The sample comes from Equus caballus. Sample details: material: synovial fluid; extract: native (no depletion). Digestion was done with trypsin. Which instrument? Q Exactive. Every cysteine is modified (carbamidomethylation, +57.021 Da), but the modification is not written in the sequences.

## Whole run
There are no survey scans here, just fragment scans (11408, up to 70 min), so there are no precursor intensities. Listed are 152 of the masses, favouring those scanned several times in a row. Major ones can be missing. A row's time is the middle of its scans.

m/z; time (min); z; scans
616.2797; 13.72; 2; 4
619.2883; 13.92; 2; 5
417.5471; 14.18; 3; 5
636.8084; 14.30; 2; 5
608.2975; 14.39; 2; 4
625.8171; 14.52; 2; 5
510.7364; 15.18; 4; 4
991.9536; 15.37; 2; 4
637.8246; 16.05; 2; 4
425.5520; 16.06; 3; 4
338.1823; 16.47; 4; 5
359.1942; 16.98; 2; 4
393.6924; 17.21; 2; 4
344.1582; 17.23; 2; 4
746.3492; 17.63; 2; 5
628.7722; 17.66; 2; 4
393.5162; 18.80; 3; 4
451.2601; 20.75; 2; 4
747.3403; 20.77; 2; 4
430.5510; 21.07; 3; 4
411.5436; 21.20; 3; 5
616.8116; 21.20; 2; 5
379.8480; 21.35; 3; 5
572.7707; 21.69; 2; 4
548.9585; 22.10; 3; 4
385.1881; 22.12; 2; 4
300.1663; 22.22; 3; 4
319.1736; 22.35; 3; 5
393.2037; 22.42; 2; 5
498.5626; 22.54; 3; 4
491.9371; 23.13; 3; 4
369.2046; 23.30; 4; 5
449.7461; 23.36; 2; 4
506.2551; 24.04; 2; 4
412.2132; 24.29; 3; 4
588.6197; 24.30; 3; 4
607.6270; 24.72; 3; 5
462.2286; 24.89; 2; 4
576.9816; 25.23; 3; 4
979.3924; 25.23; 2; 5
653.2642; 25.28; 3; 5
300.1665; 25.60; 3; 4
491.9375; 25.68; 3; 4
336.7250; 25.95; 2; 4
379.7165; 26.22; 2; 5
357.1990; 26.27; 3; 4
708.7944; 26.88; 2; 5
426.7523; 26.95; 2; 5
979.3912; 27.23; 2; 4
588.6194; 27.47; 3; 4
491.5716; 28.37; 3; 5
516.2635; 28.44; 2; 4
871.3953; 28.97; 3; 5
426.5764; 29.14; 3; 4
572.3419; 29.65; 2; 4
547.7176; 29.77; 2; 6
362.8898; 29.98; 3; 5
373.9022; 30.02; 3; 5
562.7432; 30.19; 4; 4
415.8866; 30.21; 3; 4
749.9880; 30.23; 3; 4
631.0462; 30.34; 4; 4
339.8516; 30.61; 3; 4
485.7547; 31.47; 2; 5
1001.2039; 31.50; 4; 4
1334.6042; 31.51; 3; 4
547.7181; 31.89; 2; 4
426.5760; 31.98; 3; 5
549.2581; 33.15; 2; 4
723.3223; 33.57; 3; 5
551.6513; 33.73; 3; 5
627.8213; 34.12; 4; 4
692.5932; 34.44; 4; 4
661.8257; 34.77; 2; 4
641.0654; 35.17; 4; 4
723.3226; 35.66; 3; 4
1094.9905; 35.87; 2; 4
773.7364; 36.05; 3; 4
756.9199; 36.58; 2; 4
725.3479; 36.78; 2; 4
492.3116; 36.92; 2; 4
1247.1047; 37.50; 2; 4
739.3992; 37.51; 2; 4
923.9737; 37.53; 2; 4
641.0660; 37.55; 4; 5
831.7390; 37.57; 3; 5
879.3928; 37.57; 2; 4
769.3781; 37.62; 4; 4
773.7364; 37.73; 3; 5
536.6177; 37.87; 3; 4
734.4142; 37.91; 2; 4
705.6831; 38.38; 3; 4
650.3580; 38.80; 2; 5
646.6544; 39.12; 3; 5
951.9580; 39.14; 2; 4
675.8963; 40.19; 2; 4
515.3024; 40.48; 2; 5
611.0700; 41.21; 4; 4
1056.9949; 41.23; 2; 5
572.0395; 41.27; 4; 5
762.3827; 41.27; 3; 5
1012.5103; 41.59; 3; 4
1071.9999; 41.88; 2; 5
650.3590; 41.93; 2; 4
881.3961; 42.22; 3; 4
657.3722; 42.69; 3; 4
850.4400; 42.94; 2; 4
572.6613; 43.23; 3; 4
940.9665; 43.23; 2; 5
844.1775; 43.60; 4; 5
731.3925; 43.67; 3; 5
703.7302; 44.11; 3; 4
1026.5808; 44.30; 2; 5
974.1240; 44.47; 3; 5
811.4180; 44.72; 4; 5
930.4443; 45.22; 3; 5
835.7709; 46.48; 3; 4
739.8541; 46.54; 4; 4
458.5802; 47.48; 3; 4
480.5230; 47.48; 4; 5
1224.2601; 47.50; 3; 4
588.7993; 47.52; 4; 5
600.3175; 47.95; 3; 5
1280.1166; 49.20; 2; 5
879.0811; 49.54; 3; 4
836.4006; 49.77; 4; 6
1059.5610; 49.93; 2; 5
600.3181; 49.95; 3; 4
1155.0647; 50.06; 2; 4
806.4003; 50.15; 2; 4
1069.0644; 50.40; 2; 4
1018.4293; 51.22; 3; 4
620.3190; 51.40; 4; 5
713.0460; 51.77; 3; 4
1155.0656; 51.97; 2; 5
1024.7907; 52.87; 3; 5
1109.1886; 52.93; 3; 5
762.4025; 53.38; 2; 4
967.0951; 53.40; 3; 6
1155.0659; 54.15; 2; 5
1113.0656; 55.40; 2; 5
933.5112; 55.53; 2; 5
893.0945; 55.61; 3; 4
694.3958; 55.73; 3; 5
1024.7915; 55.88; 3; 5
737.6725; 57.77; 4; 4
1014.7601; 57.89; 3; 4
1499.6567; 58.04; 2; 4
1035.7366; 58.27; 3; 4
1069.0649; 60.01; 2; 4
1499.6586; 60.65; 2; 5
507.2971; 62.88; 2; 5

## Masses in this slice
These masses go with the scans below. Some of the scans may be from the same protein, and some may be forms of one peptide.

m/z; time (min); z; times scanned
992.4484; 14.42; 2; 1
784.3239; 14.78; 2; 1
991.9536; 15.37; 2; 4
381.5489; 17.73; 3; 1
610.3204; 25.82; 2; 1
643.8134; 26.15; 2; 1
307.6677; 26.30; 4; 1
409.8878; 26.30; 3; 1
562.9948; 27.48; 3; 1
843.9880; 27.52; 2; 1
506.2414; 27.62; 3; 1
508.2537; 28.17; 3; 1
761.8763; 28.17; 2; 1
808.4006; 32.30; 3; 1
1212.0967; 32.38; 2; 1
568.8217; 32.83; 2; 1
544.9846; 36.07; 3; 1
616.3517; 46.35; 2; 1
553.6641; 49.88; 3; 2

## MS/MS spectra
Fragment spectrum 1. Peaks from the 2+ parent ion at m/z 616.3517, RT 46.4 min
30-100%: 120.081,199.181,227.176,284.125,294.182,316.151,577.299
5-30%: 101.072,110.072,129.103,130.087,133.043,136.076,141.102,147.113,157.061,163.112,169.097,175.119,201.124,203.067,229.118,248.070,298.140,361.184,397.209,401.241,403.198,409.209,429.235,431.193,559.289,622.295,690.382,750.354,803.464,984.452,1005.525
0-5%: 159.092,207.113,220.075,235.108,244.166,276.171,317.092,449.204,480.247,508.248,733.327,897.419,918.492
Peak assignments:
y1 147.113
y2 294.182
y3 409.209
y4 480.247
y5 577.299
y6 690.382
y7 803.464
y8 918.492
y9 1005.525
b2 227.176
b4 429.235
y1-H2O 129.103
y1-NH3 130.087
y2-H2O 276.171
y5-H2O 559.289
a2 199.181
a4 401.241
int. PA-CO 141.102
int. PA 169.097
int. LS 201.124
int. SD 203.067
int. DL 229.118
int. PAD 284.125
int. LSD-H2O 298.140
int. LSD 316.151
int. LPAD 397.209
int. PADF 431.193
imm(F) 120.081
Best match: LLSDLLPADFK 99%
From: Fibrinogen alpha chain (FGA, A0A3Q2HTG2)

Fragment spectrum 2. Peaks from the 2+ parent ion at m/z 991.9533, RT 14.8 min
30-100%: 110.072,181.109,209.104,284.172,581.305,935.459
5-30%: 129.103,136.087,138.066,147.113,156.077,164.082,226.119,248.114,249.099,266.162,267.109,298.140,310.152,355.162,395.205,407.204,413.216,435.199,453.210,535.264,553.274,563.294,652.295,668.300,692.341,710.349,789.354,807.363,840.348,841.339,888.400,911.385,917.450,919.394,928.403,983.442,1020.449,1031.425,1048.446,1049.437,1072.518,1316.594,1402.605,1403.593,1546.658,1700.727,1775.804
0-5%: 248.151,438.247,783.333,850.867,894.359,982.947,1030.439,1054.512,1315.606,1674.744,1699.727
Peak assignments:
y1 147.113
y2 284.172
y3 413.216
y5 581.305
y6 710.349
y8 935.459
y9 1072.518
y11 1315.606
b2 209.104
b3 310.152
b4 438.247
b5 553.274
b6 668.300
b8 911.385
b9 1048.446
b12 1402.605
b15 1699.727
y1-H2O 129.103
y2-H2O 266.162
y3-H2O 395.205
y5-H2O 563.294
y6-H2O 692.341
y8-H2O 917.450
y9-H2O 1054.512
b5-H2O 535.264
b8-NH3 894.359
b9-H2O 1030.439
b9-NH3 1031.425
a2 181.109
a9 1020.449
precursor-H2O++ 982.947
precursor-NH3++ 983.442
int. PQ 226.119
int. EH-H2O 249.099
int. EH 267.109
int. EPA 298.140
int. PQE 355.162
int. PAEH 435.199
int. PQEPAE 652.295
imm(H) 110.072
b15 13C 1700.727
Best match: HATKDDNEHPQEPAEHK 99%
From: Serpin family A member 1 (SERPINA1, A0A5F5PRE7)

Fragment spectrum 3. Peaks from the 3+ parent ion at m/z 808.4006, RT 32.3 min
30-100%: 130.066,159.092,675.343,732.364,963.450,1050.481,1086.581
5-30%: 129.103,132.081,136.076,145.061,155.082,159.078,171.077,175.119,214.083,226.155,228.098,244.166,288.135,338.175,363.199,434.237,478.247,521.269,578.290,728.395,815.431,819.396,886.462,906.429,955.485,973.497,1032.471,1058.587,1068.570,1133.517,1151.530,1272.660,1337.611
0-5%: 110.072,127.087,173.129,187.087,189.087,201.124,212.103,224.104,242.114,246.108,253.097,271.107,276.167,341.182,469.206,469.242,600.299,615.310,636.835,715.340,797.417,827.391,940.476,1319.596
Peak assignments:
y1 175.119
y2 276.167
y3 363.199
y4 434.237
y5 521.269
y6 578.290
y7 675.343
y7++ 338.175
y8 732.364
y9 819.396
y10 906.429
y11 963.450
y12 1050.481
y13 1151.530
y14 1337.611
b2 226.155
b7 615.310
b8 728.395
b9 815.431
b10 886.462
b11 973.497
b12 1086.581
b13 1272.660
b13++ 636.835
y8-NH3 715.340
y12-H2O 1032.471
y13-H2O 1133.517
y14-H2O 1319.596
b9-H2O 797.417
b11-H2O++ 478.247
b12-H2O 1068.570
a12 1058.587
int. PG-CO 127.087
int. GS 145.061
int. PG 155.082
int. GT 159.078
int. TS-H2O 171.077
int. LS-CO 173.129
int. TS 189.087
int. LS 201.124
int. GPG 212.103
int. PGS-H2O 224.104
int. SGT-H2O 228.098
int. PGS 242.114
int. SGT 246.108
int. WT 288.135
imm(W) 159.092
Best match: KPGSSGTLSASIWTSGSSGPGSASTR 99%
From: Fibrinogen alpha chain (FGA, A0A3Q2HTG2)

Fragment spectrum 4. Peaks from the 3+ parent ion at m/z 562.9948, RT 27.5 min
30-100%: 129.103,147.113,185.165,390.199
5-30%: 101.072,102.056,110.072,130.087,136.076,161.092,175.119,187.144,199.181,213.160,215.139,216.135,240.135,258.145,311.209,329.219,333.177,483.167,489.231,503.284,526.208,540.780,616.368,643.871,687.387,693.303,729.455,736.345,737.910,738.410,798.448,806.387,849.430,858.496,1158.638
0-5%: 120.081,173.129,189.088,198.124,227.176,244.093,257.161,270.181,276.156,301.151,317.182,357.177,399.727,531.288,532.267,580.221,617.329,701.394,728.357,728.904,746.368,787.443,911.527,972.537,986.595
Peak assignments:
y1 147.113
y2 276.156
y3 333.177
y4 390.199
y5 503.284
y6 616.368
y7 729.455
y8 858.496
y9 986.595
y11 1158.638
y12++ 643.871
y13++ 687.387
y14++ 737.910
y15++ 787.443
b2 213.160
y1-H2O 129.103
y1-NH3 130.087
y2-H2O 258.145
y14-H2O++ 728.904
a2 185.165
int. TS-CO 161.092
int. TS 189.088
int. LL-CO 199.181
int. LL 227.176
int. GGE 244.093
int. KGD 301.151
int. TSK 317.182
int. IGGE 357.177
imm(E) 102.056
y14++ 13C 738.410
Best match: LVTSKGDKELLIGGEK 99%
From: Fibrinogen alpha chain (FGA, A0A3Q2HTG2)
Apparently also in the isolation window: SKLPGIVAEGR [z=2] - y1 175.119, b2 216.135, b3 329.219, y5 531.288, y7 701.394, y8 798.448, y9 911.527

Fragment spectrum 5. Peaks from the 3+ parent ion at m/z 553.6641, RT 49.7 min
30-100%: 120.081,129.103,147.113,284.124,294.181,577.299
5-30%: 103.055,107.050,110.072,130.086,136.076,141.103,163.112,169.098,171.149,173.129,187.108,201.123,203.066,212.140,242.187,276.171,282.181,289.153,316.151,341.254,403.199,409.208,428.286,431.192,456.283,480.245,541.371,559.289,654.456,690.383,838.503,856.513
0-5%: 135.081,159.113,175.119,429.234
Against scan 1, the neutral mass is about 427.28 Da heavier. Shared peaks include scan 1's y1, y2, y3, y4, y5 and y6. Moved by the same mass: that scan's b2 to 654.456 (b6 here), b4 to 856.513 (b8 here).
Peak assignments:
y1 147.113
y2 294.181
y3 409.208
y4 480.245
y5 577.299
y5++ 289.153
y6 690.383
b2 242.187
b3 341.254
b4 428.286
b5 541.371
b6 654.456
b8 856.513
y1-H2O 129.103
y1-NH3 130.086
y2-H2O 276.171
y5-H2O 559.289
b8-H2O 838.503
int. PA-CO 141.103
int. VS-CO 159.113
int. PA 169.098
int. SL-CO 173.129
int. VS 187.108
int. SL 201.123
int. SD 203.066
int. LPA 282.181
int. PAD 284.124
int. LSD 316.151
int. LLSD 429.234
int. PADF 431.192
imm(F) 120.081
Best match: LKVSLLSDLLPADFK 99%
From: Fibrinogen alpha chain (FGA, A0A3Q2HTG2)

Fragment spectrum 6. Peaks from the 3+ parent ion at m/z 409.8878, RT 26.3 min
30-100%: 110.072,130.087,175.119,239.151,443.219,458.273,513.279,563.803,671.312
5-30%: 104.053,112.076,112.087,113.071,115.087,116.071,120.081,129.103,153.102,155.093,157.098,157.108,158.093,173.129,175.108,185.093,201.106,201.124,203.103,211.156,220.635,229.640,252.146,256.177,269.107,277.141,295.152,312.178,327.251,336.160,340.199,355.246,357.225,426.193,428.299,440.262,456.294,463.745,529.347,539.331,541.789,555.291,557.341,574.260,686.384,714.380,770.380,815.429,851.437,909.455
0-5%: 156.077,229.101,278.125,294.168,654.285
Peak assignments:
y1 175.119
y2 312.178
y3 443.219
y4 574.260
y5 671.312
y5++ 336.160
y6 770.380
y7++ 463.745
y8++ 513.279
y9++ 563.803
b2 203.103
b4 458.273
b4++ 229.640
b5 557.341
y1-H2O 157.108
y1-NH3 158.093
y2-H2O 294.168
y2-NH3 295.152
y3-NH3 426.193
y5-NH3 654.285
y7-NH3 909.455
y9-NH3++ 555.291
b2-H2O 185.093
b4-H2O 440.262
b4-H2O++ 220.635
b5-H2O 539.331
a2 175.108
a5 529.347
int. TV-CO 173.129
int. PM-CO 201.106
int. TV 201.124
int. PM 229.101
int. VR 256.177
int. MH 269.107
int. VRV 355.246
int. TVR 357.225
int. TVRV 456.294
imm(M) 104.053
imm(H) 110.072
imm(R-NH3) 112.087
Best match: TTVRVPMMHR 99%
From: Serpin family A member 1 (SERPINA1, A0A5F5PRE7)

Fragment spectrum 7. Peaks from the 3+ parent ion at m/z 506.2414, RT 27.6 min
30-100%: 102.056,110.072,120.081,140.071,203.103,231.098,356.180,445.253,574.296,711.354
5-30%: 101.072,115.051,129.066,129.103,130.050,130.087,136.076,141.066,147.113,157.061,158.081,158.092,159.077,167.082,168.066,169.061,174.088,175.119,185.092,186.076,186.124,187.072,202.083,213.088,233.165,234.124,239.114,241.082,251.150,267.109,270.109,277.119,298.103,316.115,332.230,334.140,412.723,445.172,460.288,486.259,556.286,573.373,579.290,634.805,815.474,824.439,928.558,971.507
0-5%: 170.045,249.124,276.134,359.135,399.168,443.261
Peak assignments:
y1 175.119
y5 445.253
y6 574.296
y7 711.354
y7++ 356.180
y8 824.439
y8++ 412.723
y9 971.507
y9++ 486.259
y11++ 579.290
b2 231.098
y1-NH3 158.092
y6-H2O 556.286
y12-H2O++ 634.805
b2-H2O 213.088
a2 203.103
int. GG 115.051
int. EG-CO 159.077
int. EG-H2O 169.061
int. EG 187.072
int. HE-CO 239.114
int. EF-CO 249.124
int. LH 251.150
int. HE 267.109
int. EF 277.119
int. EEG-H2O 298.103
int. EEG 316.115
int. GEF 334.140
imm(E) 102.056
imm(H) 110.072
imm(F) 120.081
Best match: TEEGEFLHEGGGVR 99%
From: Fibrinogen alpha chain (FGA, A0A3Q2HTG2)
Apparently also in the isolation window: NSNFQLNQLQGKK [z=3] - y1 147.113, b2 202.083, y3 332.230, y4 460.288, y5 573.373, y7 815.474, y8 928.558

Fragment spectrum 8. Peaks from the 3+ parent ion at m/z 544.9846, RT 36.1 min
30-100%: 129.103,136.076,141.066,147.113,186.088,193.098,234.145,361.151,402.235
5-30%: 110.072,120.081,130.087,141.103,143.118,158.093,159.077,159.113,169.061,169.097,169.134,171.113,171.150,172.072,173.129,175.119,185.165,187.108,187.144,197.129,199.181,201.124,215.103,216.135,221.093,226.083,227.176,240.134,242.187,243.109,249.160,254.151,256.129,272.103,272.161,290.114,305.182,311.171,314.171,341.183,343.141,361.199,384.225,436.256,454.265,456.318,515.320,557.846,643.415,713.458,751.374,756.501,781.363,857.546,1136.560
Peak assignments:
y1 147.113
y2 234.145
y3 305.182
y4 402.235
y5 515.320
y6 643.415
y7 756.501
y8 857.546
y11++ 557.846
b2 186.088
b3 243.109
y1-H2O 129.103
y1-NH3 130.087
y2-H2O 216.135
y4-H2O 384.225
y5-H2O++ 249.160
b2-NH3 169.061
b3-NH3 226.083
a2 158.093
int. GT-H2O 141.066
int. PA-CO 141.103
int. LG-CO 143.118
int. GT 159.077
int. PA 169.097
int. LG 171.113
int. NG 172.072
int. TV-CO 173.129
int. GY-CO 193.098
int. TV 201.124
int. GY 221.093
int. IK 242.187
int. LGT-H2O 254.151
int. PAS 256.129
int. LGT 272.161
int. TIKI 456.318
imm(Y) 136.076
Best match: ANGYLGTVTIKIPASK 99%
From: Complement C3 (C3, A0A9L0RG95)

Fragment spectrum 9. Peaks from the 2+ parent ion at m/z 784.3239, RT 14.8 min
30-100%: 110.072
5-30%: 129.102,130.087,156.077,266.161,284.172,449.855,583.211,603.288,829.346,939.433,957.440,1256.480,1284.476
Peak assignments:
y2 284.172
y5 603.288
y8 957.440
b11 1284.476
y1-H2O 129.102
y1-NH3 130.087
y2-H2O 266.161
y8-H2O 939.433
a11 1256.480
imm(H) 110.072
Best match: DDNEHPQEPAEHK + a sodium ion in place of a proton (+21.982 Da) (site open) 40%
From: Serpin family A member 1 (SERPINA1, A0A5F5PRE7), if the peptide is right

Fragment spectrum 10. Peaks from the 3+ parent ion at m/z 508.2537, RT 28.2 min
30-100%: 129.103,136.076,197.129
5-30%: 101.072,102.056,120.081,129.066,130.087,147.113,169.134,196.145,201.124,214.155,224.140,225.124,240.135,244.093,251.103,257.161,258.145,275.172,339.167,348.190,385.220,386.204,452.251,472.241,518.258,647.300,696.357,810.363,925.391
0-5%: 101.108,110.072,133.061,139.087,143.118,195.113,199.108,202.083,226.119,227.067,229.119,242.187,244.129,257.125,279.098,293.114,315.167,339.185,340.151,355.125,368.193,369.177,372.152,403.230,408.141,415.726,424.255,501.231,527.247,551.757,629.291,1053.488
Peak assignments:
y1 147.113
y2 275.172
y3 403.230
y4 518.258
y5 647.300
y6 810.363
y7 925.391
y8 1053.488
y8++ 527.247
y1-H2O 129.103
y1-NH3 130.087
y2-H2O 257.161
y2-NH3 258.145
y3-H2O 385.220
y3-NH3 386.204
y4-NH3 501.231
y5-H2O 629.291
b2-H2O 224.140
b2-NH3 225.124
b3-H2O 339.167
b3-NH3 340.151
b4-H2O 452.251
b6-NH3 696.357
b6-H2O++ 348.190
b9-H2O++ 551.757
a1 101.072
a2 214.155
int. DQQ 372.152
int. DYE 408.141
int. DLKD 472.241
imm(K) 101.108
imm(E) 102.056
imm(Y) 136.076
Best match: QIDLKDYEDQQK 99%
From: Fibrinogen alpha chain (FGA, A0A3Q2HTG2)

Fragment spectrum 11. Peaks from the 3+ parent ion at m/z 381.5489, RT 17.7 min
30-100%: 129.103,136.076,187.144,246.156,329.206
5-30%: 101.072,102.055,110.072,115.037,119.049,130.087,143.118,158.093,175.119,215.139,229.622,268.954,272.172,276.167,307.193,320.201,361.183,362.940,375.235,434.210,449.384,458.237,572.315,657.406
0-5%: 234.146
Peak assignments:
y1 175.119
y2 246.156
y3 361.183
y4 458.237
y4++ 229.622
b5 572.315
y1-NH3 158.093
imm(E) 102.055
Best match: TRKEGIPDAR 99%
From: Complement C3 (C3, A0A9L0RG95)

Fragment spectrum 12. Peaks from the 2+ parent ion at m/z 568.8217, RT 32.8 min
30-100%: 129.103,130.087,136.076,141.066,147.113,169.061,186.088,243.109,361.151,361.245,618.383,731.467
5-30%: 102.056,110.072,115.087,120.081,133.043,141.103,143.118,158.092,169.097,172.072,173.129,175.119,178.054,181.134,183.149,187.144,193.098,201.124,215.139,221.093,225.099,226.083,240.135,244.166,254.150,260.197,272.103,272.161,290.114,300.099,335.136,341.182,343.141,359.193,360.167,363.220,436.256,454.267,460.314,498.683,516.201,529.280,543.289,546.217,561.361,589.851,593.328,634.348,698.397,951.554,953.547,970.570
Compared with scan 8, the neutral mass is about 496.30 Da lighter. The peaks in common include scan 8's b2, b3 and y1. Moved by the same mass: that scan's y7 to 260.197 (y2 here), y8 to 361.245 (y3 here).
Peak assignments:
y1 147.113
y2 260.197
y3 361.245
y4 460.314
y5 561.361
y6 618.383
y7 731.467
y9 951.554
b2 186.088
b3 243.109
y1-H2O 129.103
y1-NH3 130.087
b2-NH3 169.061
b3-H2O 225.099
b3-NH3 226.083
a2 158.092
int. NG 172.072
int. TV-CO 173.129
int. TI-CO 187.144
int. GY-CO 193.098
int. TV 201.124
int. TI 215.139
int. GY 221.093
int. LGT-H2O 254.150
int. LGT 272.161
int. NGY 335.136
int. GTVT 359.193
imm(Y) 136.076
Best match: ANGYLGTVTIK 99%
From: Complement C3 (C3, A0A9L0RG95)

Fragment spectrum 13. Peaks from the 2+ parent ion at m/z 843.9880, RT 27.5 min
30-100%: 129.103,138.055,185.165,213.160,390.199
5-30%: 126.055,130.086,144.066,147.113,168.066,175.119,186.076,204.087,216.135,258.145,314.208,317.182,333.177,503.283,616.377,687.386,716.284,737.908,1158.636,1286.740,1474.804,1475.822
The same neutral mass as scan 4, in a different charge state and at about the same time. Shared peaks include that scan's b2, y1, y3, y4, y5, y11, y13++ and y14++.
Peak assignments:
y1 147.113
y3 333.177
y4 390.199
y5 503.283
y11 1158.636
y12 1286.740
y13++ 687.386
y14 1474.804
y14++ 737.908
b2 213.160
b3 314.208
y1-H2O 129.103
y1-NH3 130.086
y2-H2O 258.145
a2 185.165
int. SK 216.135
int. TSK 317.182
Best match: LVTSKGDKELLIGGEK 99%
From: Fibrinogen alpha chain (FGA, A0A3Q2HTG2)

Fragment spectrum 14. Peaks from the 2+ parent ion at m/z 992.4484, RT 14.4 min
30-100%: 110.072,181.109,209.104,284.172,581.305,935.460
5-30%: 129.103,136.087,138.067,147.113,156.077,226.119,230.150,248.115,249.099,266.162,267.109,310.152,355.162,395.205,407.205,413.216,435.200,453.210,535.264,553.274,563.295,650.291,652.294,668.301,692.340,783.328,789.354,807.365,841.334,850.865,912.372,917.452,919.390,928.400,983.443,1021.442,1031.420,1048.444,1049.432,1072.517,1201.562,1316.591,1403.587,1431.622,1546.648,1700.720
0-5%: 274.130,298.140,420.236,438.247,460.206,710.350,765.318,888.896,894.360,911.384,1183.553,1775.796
Against scan 2, the neutral mass is about 0.99 Da heavier. Shared peaks include that scan's b6, y1, y2, y3, y5, y6, y8 and y9. Shifted by that mass: scan 2's b8 to 912.372, b9 to 1049.432, b12 to 1403.587, b15 to 1700.720, y11 to 1316.591.
Peak assignments:
y1 147.113
y2 284.172
y3 413.216
y5 581.305
y6 710.350
y8 935.460
y9 1072.517
y10 1201.562
y11 1316.591
y12 1431.622
y13 1546.648
y15 1775.796
b2 209.104
b3 310.152
b4 438.247
b5 553.274
b6 668.301
b7 783.328
b8 912.372
b9 1049.432
b12 1403.587
b15 1700.720
b15++ 850.865
b16++ 919.390
y1-H2O 129.103
y2-H2O 266.162
y3-H2O 395.205
y5-H2O 563.295
y6-H2O 692.340
y8-H2O 917.452
y10-H2O 1183.553
b4-H2O 420.236
b5-H2O 535.264
b6-H2O 650.291
b7-H2O 765.318
b8-H2O 894.360
b9-H2O 1031.420
a2 181.109
a9 1021.442
precursor-H2O++ 983.443
int. PQ 226.119
int. TK 230.150
int. EH-H2O 249.099
int. EH 267.109
int. EPA 298.140
int. PQE 355.162
int. PAEH 435.200
int. TKDD 460.206
int. PQEPAE 652.294
imm(H) 110.072
Best match: HATKDDN(deam)EHPQEPAEHK 99%
From: Serpin family A member 1 (SERPINA1, A0A5F5PRE7)

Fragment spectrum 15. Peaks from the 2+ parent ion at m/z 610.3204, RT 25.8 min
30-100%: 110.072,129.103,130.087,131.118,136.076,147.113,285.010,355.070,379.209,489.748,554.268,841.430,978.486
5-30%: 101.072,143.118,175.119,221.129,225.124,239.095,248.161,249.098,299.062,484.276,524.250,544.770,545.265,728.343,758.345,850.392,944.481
Peak assignments:
y1 147.113
y2 248.161
y6 728.343
y7 841.430
y8 978.486
y8++ 489.748
b3 379.209
b6 758.345
y1-H2O 129.103
y1-NH3 130.087
y9-H2O++ 544.770
y9-NH3++ 545.265
b2-NH3 225.124
imm(Q) 101.072
imm(H) 110.072
Best match: LQHLEDTLTK with a sodium ion in place of a proton (+21.982 Da) (unlocalised) 90%
From: Serpin family A member 1 (SERPINA1, A0A5F5PRE7)

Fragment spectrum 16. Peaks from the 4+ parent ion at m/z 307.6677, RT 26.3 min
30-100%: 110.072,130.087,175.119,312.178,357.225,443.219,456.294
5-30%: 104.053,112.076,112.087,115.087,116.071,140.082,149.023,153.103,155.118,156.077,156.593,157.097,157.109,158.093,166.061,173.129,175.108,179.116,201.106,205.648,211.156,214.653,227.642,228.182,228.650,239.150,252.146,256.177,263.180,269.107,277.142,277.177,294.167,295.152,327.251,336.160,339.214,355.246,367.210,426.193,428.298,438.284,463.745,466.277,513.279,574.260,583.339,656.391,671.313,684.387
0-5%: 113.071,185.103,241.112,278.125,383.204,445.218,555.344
The same neutral mass as scan 6, at another charge and at about the same time. The peaks in common include scan 6's y1, y2, y3, y4, y5, y5++, y7++ and y8++.
Peak assignments:
y1 175.119
y2 312.178
y2++ 156.593
y3 443.219
y4 574.260
y5 671.313
y5++ 336.160
y7++ 463.745
y8++ 513.279
y1-H2O 157.109
y1-NH3 158.093
y2-H2O 294.167
y2-NH3 295.152
y3-NH3 426.193
a2 175.108
int. VR-CO 228.182
int. MH-CO 241.112
int. VR 256.177
int. MH 269.107
int. TVR-H2O 339.214
int. VRV 355.246
int. TVR 357.225
int. TVRV 456.294
imm(M) 104.053
imm(H) 110.072
imm(R-NH3) 112.087
Best match: TTVRVPMMHR 99%
From: Serpin family A member 1 (SERPINA1, A0A5F5PRE7)

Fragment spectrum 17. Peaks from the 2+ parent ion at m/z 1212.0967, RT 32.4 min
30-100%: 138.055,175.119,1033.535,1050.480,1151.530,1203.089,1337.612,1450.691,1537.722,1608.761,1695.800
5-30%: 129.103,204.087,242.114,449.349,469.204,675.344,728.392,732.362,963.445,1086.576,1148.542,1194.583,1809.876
The same neutral mass as scan 3, at another charge and at about the same time. Shared peaks include that scan's b12, y1, y7, y8, y11, y12, y13 and y14.
Peak assignments:
y1 175.119
y7 675.344
y8 732.362
y11 963.445
y12 1050.480
y13 1151.530
y14 1337.612
y15 1450.691
y16 1537.722
y17 1608.761
y18 1695.800
b8 728.392
b12 1086.576
precursor-H2O++ 1203.089
int. PGS 242.114
Best match: KPGSSGTLSASIWTSGSSGPGSASTR 90%
From: Fibrinogen alpha chain (FGA, A0A3Q2HTG2)

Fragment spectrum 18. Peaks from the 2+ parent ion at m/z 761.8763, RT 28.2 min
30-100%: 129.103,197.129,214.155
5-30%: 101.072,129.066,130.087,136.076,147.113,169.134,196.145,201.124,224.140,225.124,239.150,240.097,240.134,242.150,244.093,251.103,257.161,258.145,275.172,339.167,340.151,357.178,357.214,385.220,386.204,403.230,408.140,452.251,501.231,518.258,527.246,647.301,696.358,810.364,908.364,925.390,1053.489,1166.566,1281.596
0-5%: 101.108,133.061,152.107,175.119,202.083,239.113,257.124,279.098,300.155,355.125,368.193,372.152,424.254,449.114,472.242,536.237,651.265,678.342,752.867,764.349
Same neutral mass as scan 10, at another charge and at about the same time. The peaks in common include scan 10's y2, y3, y4, y5, y6, y7, y8 and y8++.
Peak assignments:
y1 147.113
y2 275.172
y3 403.230
y4 518.258
y5 647.301
y6 810.364
y7 925.390
y8 1053.489
y8++ 527.246
y9 1166.566
y10 1281.596
b2 242.150
b3 357.178
y1-H2O 129.103
y1-NH3 130.087
y2-H2O 257.161
y2-NH3 258.145
y3-H2O 385.220
y3-NH3 386.204
y4-NH3 501.231
y7-NH3 908.364
b2-H2O 224.140
b2-NH3 225.124
b3-H2O 339.167
b3-NH3 340.151
b4-H2O 452.251
b6-NH3 696.358
a1 101.072
a2 214.155
precursor-H2O++ 752.867
int. DQ 244.093
int. DY-CO 251.103
int. QQ 257.124
int. DY 279.098
int. DLK 357.214
int. DQQ 372.152
int. DYE 408.140
int. DLKD 472.242
int. KDYE 536.237
imm(K) 101.108
imm(Y) 136.076
Best match: QIDLKDYEDQQK 99%
From: Fibrinogen alpha chain (FGA, A0A3Q2HTG2)

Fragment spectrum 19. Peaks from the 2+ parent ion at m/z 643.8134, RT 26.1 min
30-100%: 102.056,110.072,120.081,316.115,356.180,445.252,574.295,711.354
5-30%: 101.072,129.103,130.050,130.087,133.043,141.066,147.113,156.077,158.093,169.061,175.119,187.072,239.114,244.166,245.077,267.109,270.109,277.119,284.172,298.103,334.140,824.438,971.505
Relative to scan 7, this peptide measures about 230.09 Da lighter. Shared peaks include that scan's y1, y5, y6, y7, y7++, y8 and y9.
Peak assignments:
y1 175.119
y5 445.252
y6 574.295
y7 711.354
y7++ 356.180
y8 824.438
y9 971.505
b2 187.072
b3 316.115
y1-NH3 158.093
b2-H2O 169.061
b3-H2O 298.103
a1 102.056
int. HE-CO 239.114
int. HE 267.109
int. EF 277.119
int. GEF 334.140
imm(H) 110.072
imm(F) 120.081
Best match: EGEFLHEGGGVR 99%
From: Fibrinogen alpha chain (FGA, A0A3Q2HTG2)

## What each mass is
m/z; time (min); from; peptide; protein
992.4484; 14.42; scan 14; HATKDDN(deam)EHPQEPAEHK; SERPINA1
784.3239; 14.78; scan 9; DDNEHPQEPAEHK with a sodium ion in place of a proton (+21.982 Da) (unlocalised) (only a guess); SERPINA1, if the peptide is right
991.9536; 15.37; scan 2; HATKDDNEHPQEPAEHK; SERPINA1
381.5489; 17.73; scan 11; TRKEGIPDAR; Complement C3 (A0A9L0RG95)
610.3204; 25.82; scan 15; LQHLEDTLTK, carrying a sodium ion in place of a proton (+21.982 Da) at an undetermined site; SERPINA1
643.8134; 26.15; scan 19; EGEFLHEGGGVR; FGA
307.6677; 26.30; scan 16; TTVRVPMMHR; SERPINA1
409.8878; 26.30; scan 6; TTVRVPMMHR; SERPINA1
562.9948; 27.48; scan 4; LVTSKGDKELLIGGEK; FGA
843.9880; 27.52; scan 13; LVTSKGDKELLIGGEK; FGA
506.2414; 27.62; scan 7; TEEGEFLHEGGGVR; FGA
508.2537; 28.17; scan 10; QIDLKDYEDQQK; FGA
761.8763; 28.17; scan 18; QIDLKDYEDQQK; FGA
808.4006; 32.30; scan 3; KPGSSGTLSASIWTSGSSGPGSASTR; FGA
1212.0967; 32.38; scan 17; KPGSSGTLSASIWTSGSSGPGSASTR; FGA
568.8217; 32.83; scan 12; ANGYLGTVTIK; Complement C3 (A0A9L0RG95)
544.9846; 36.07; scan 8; ANGYLGTVTIKIPASK; Complement C3 (A0A9L0RG95)
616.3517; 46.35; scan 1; LLSDLLPADFK; FGA
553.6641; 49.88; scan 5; LKVSLLSDLLPADFK; FGA

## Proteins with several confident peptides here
- Scans 1, 3, 4, 5, 7, 10, 13, 17, 18 and 19: 7 peptides of Fibrinogen alpha chain (FGA, A0A3Q2HTG2). These scans cover residues 19-32, 188-199, 221-235, 386-411 and 539-554 of its 733 residues.
- Scans 2, 6, 14, 15 and 16: 3 peptides of Serpin family A member 1 (SERPINA1, A0A5F5PRE7). These scans cover residues 36-52, 241-250 and 287-296 of its 462 residues. Scan 9 may belong here too.
- Scans 8, 11 and 12: 3 peptides of Complement C3 (C3, A0A9L0RG95). These scans cover residues 153-168 and 498-507 of its 1736 residues.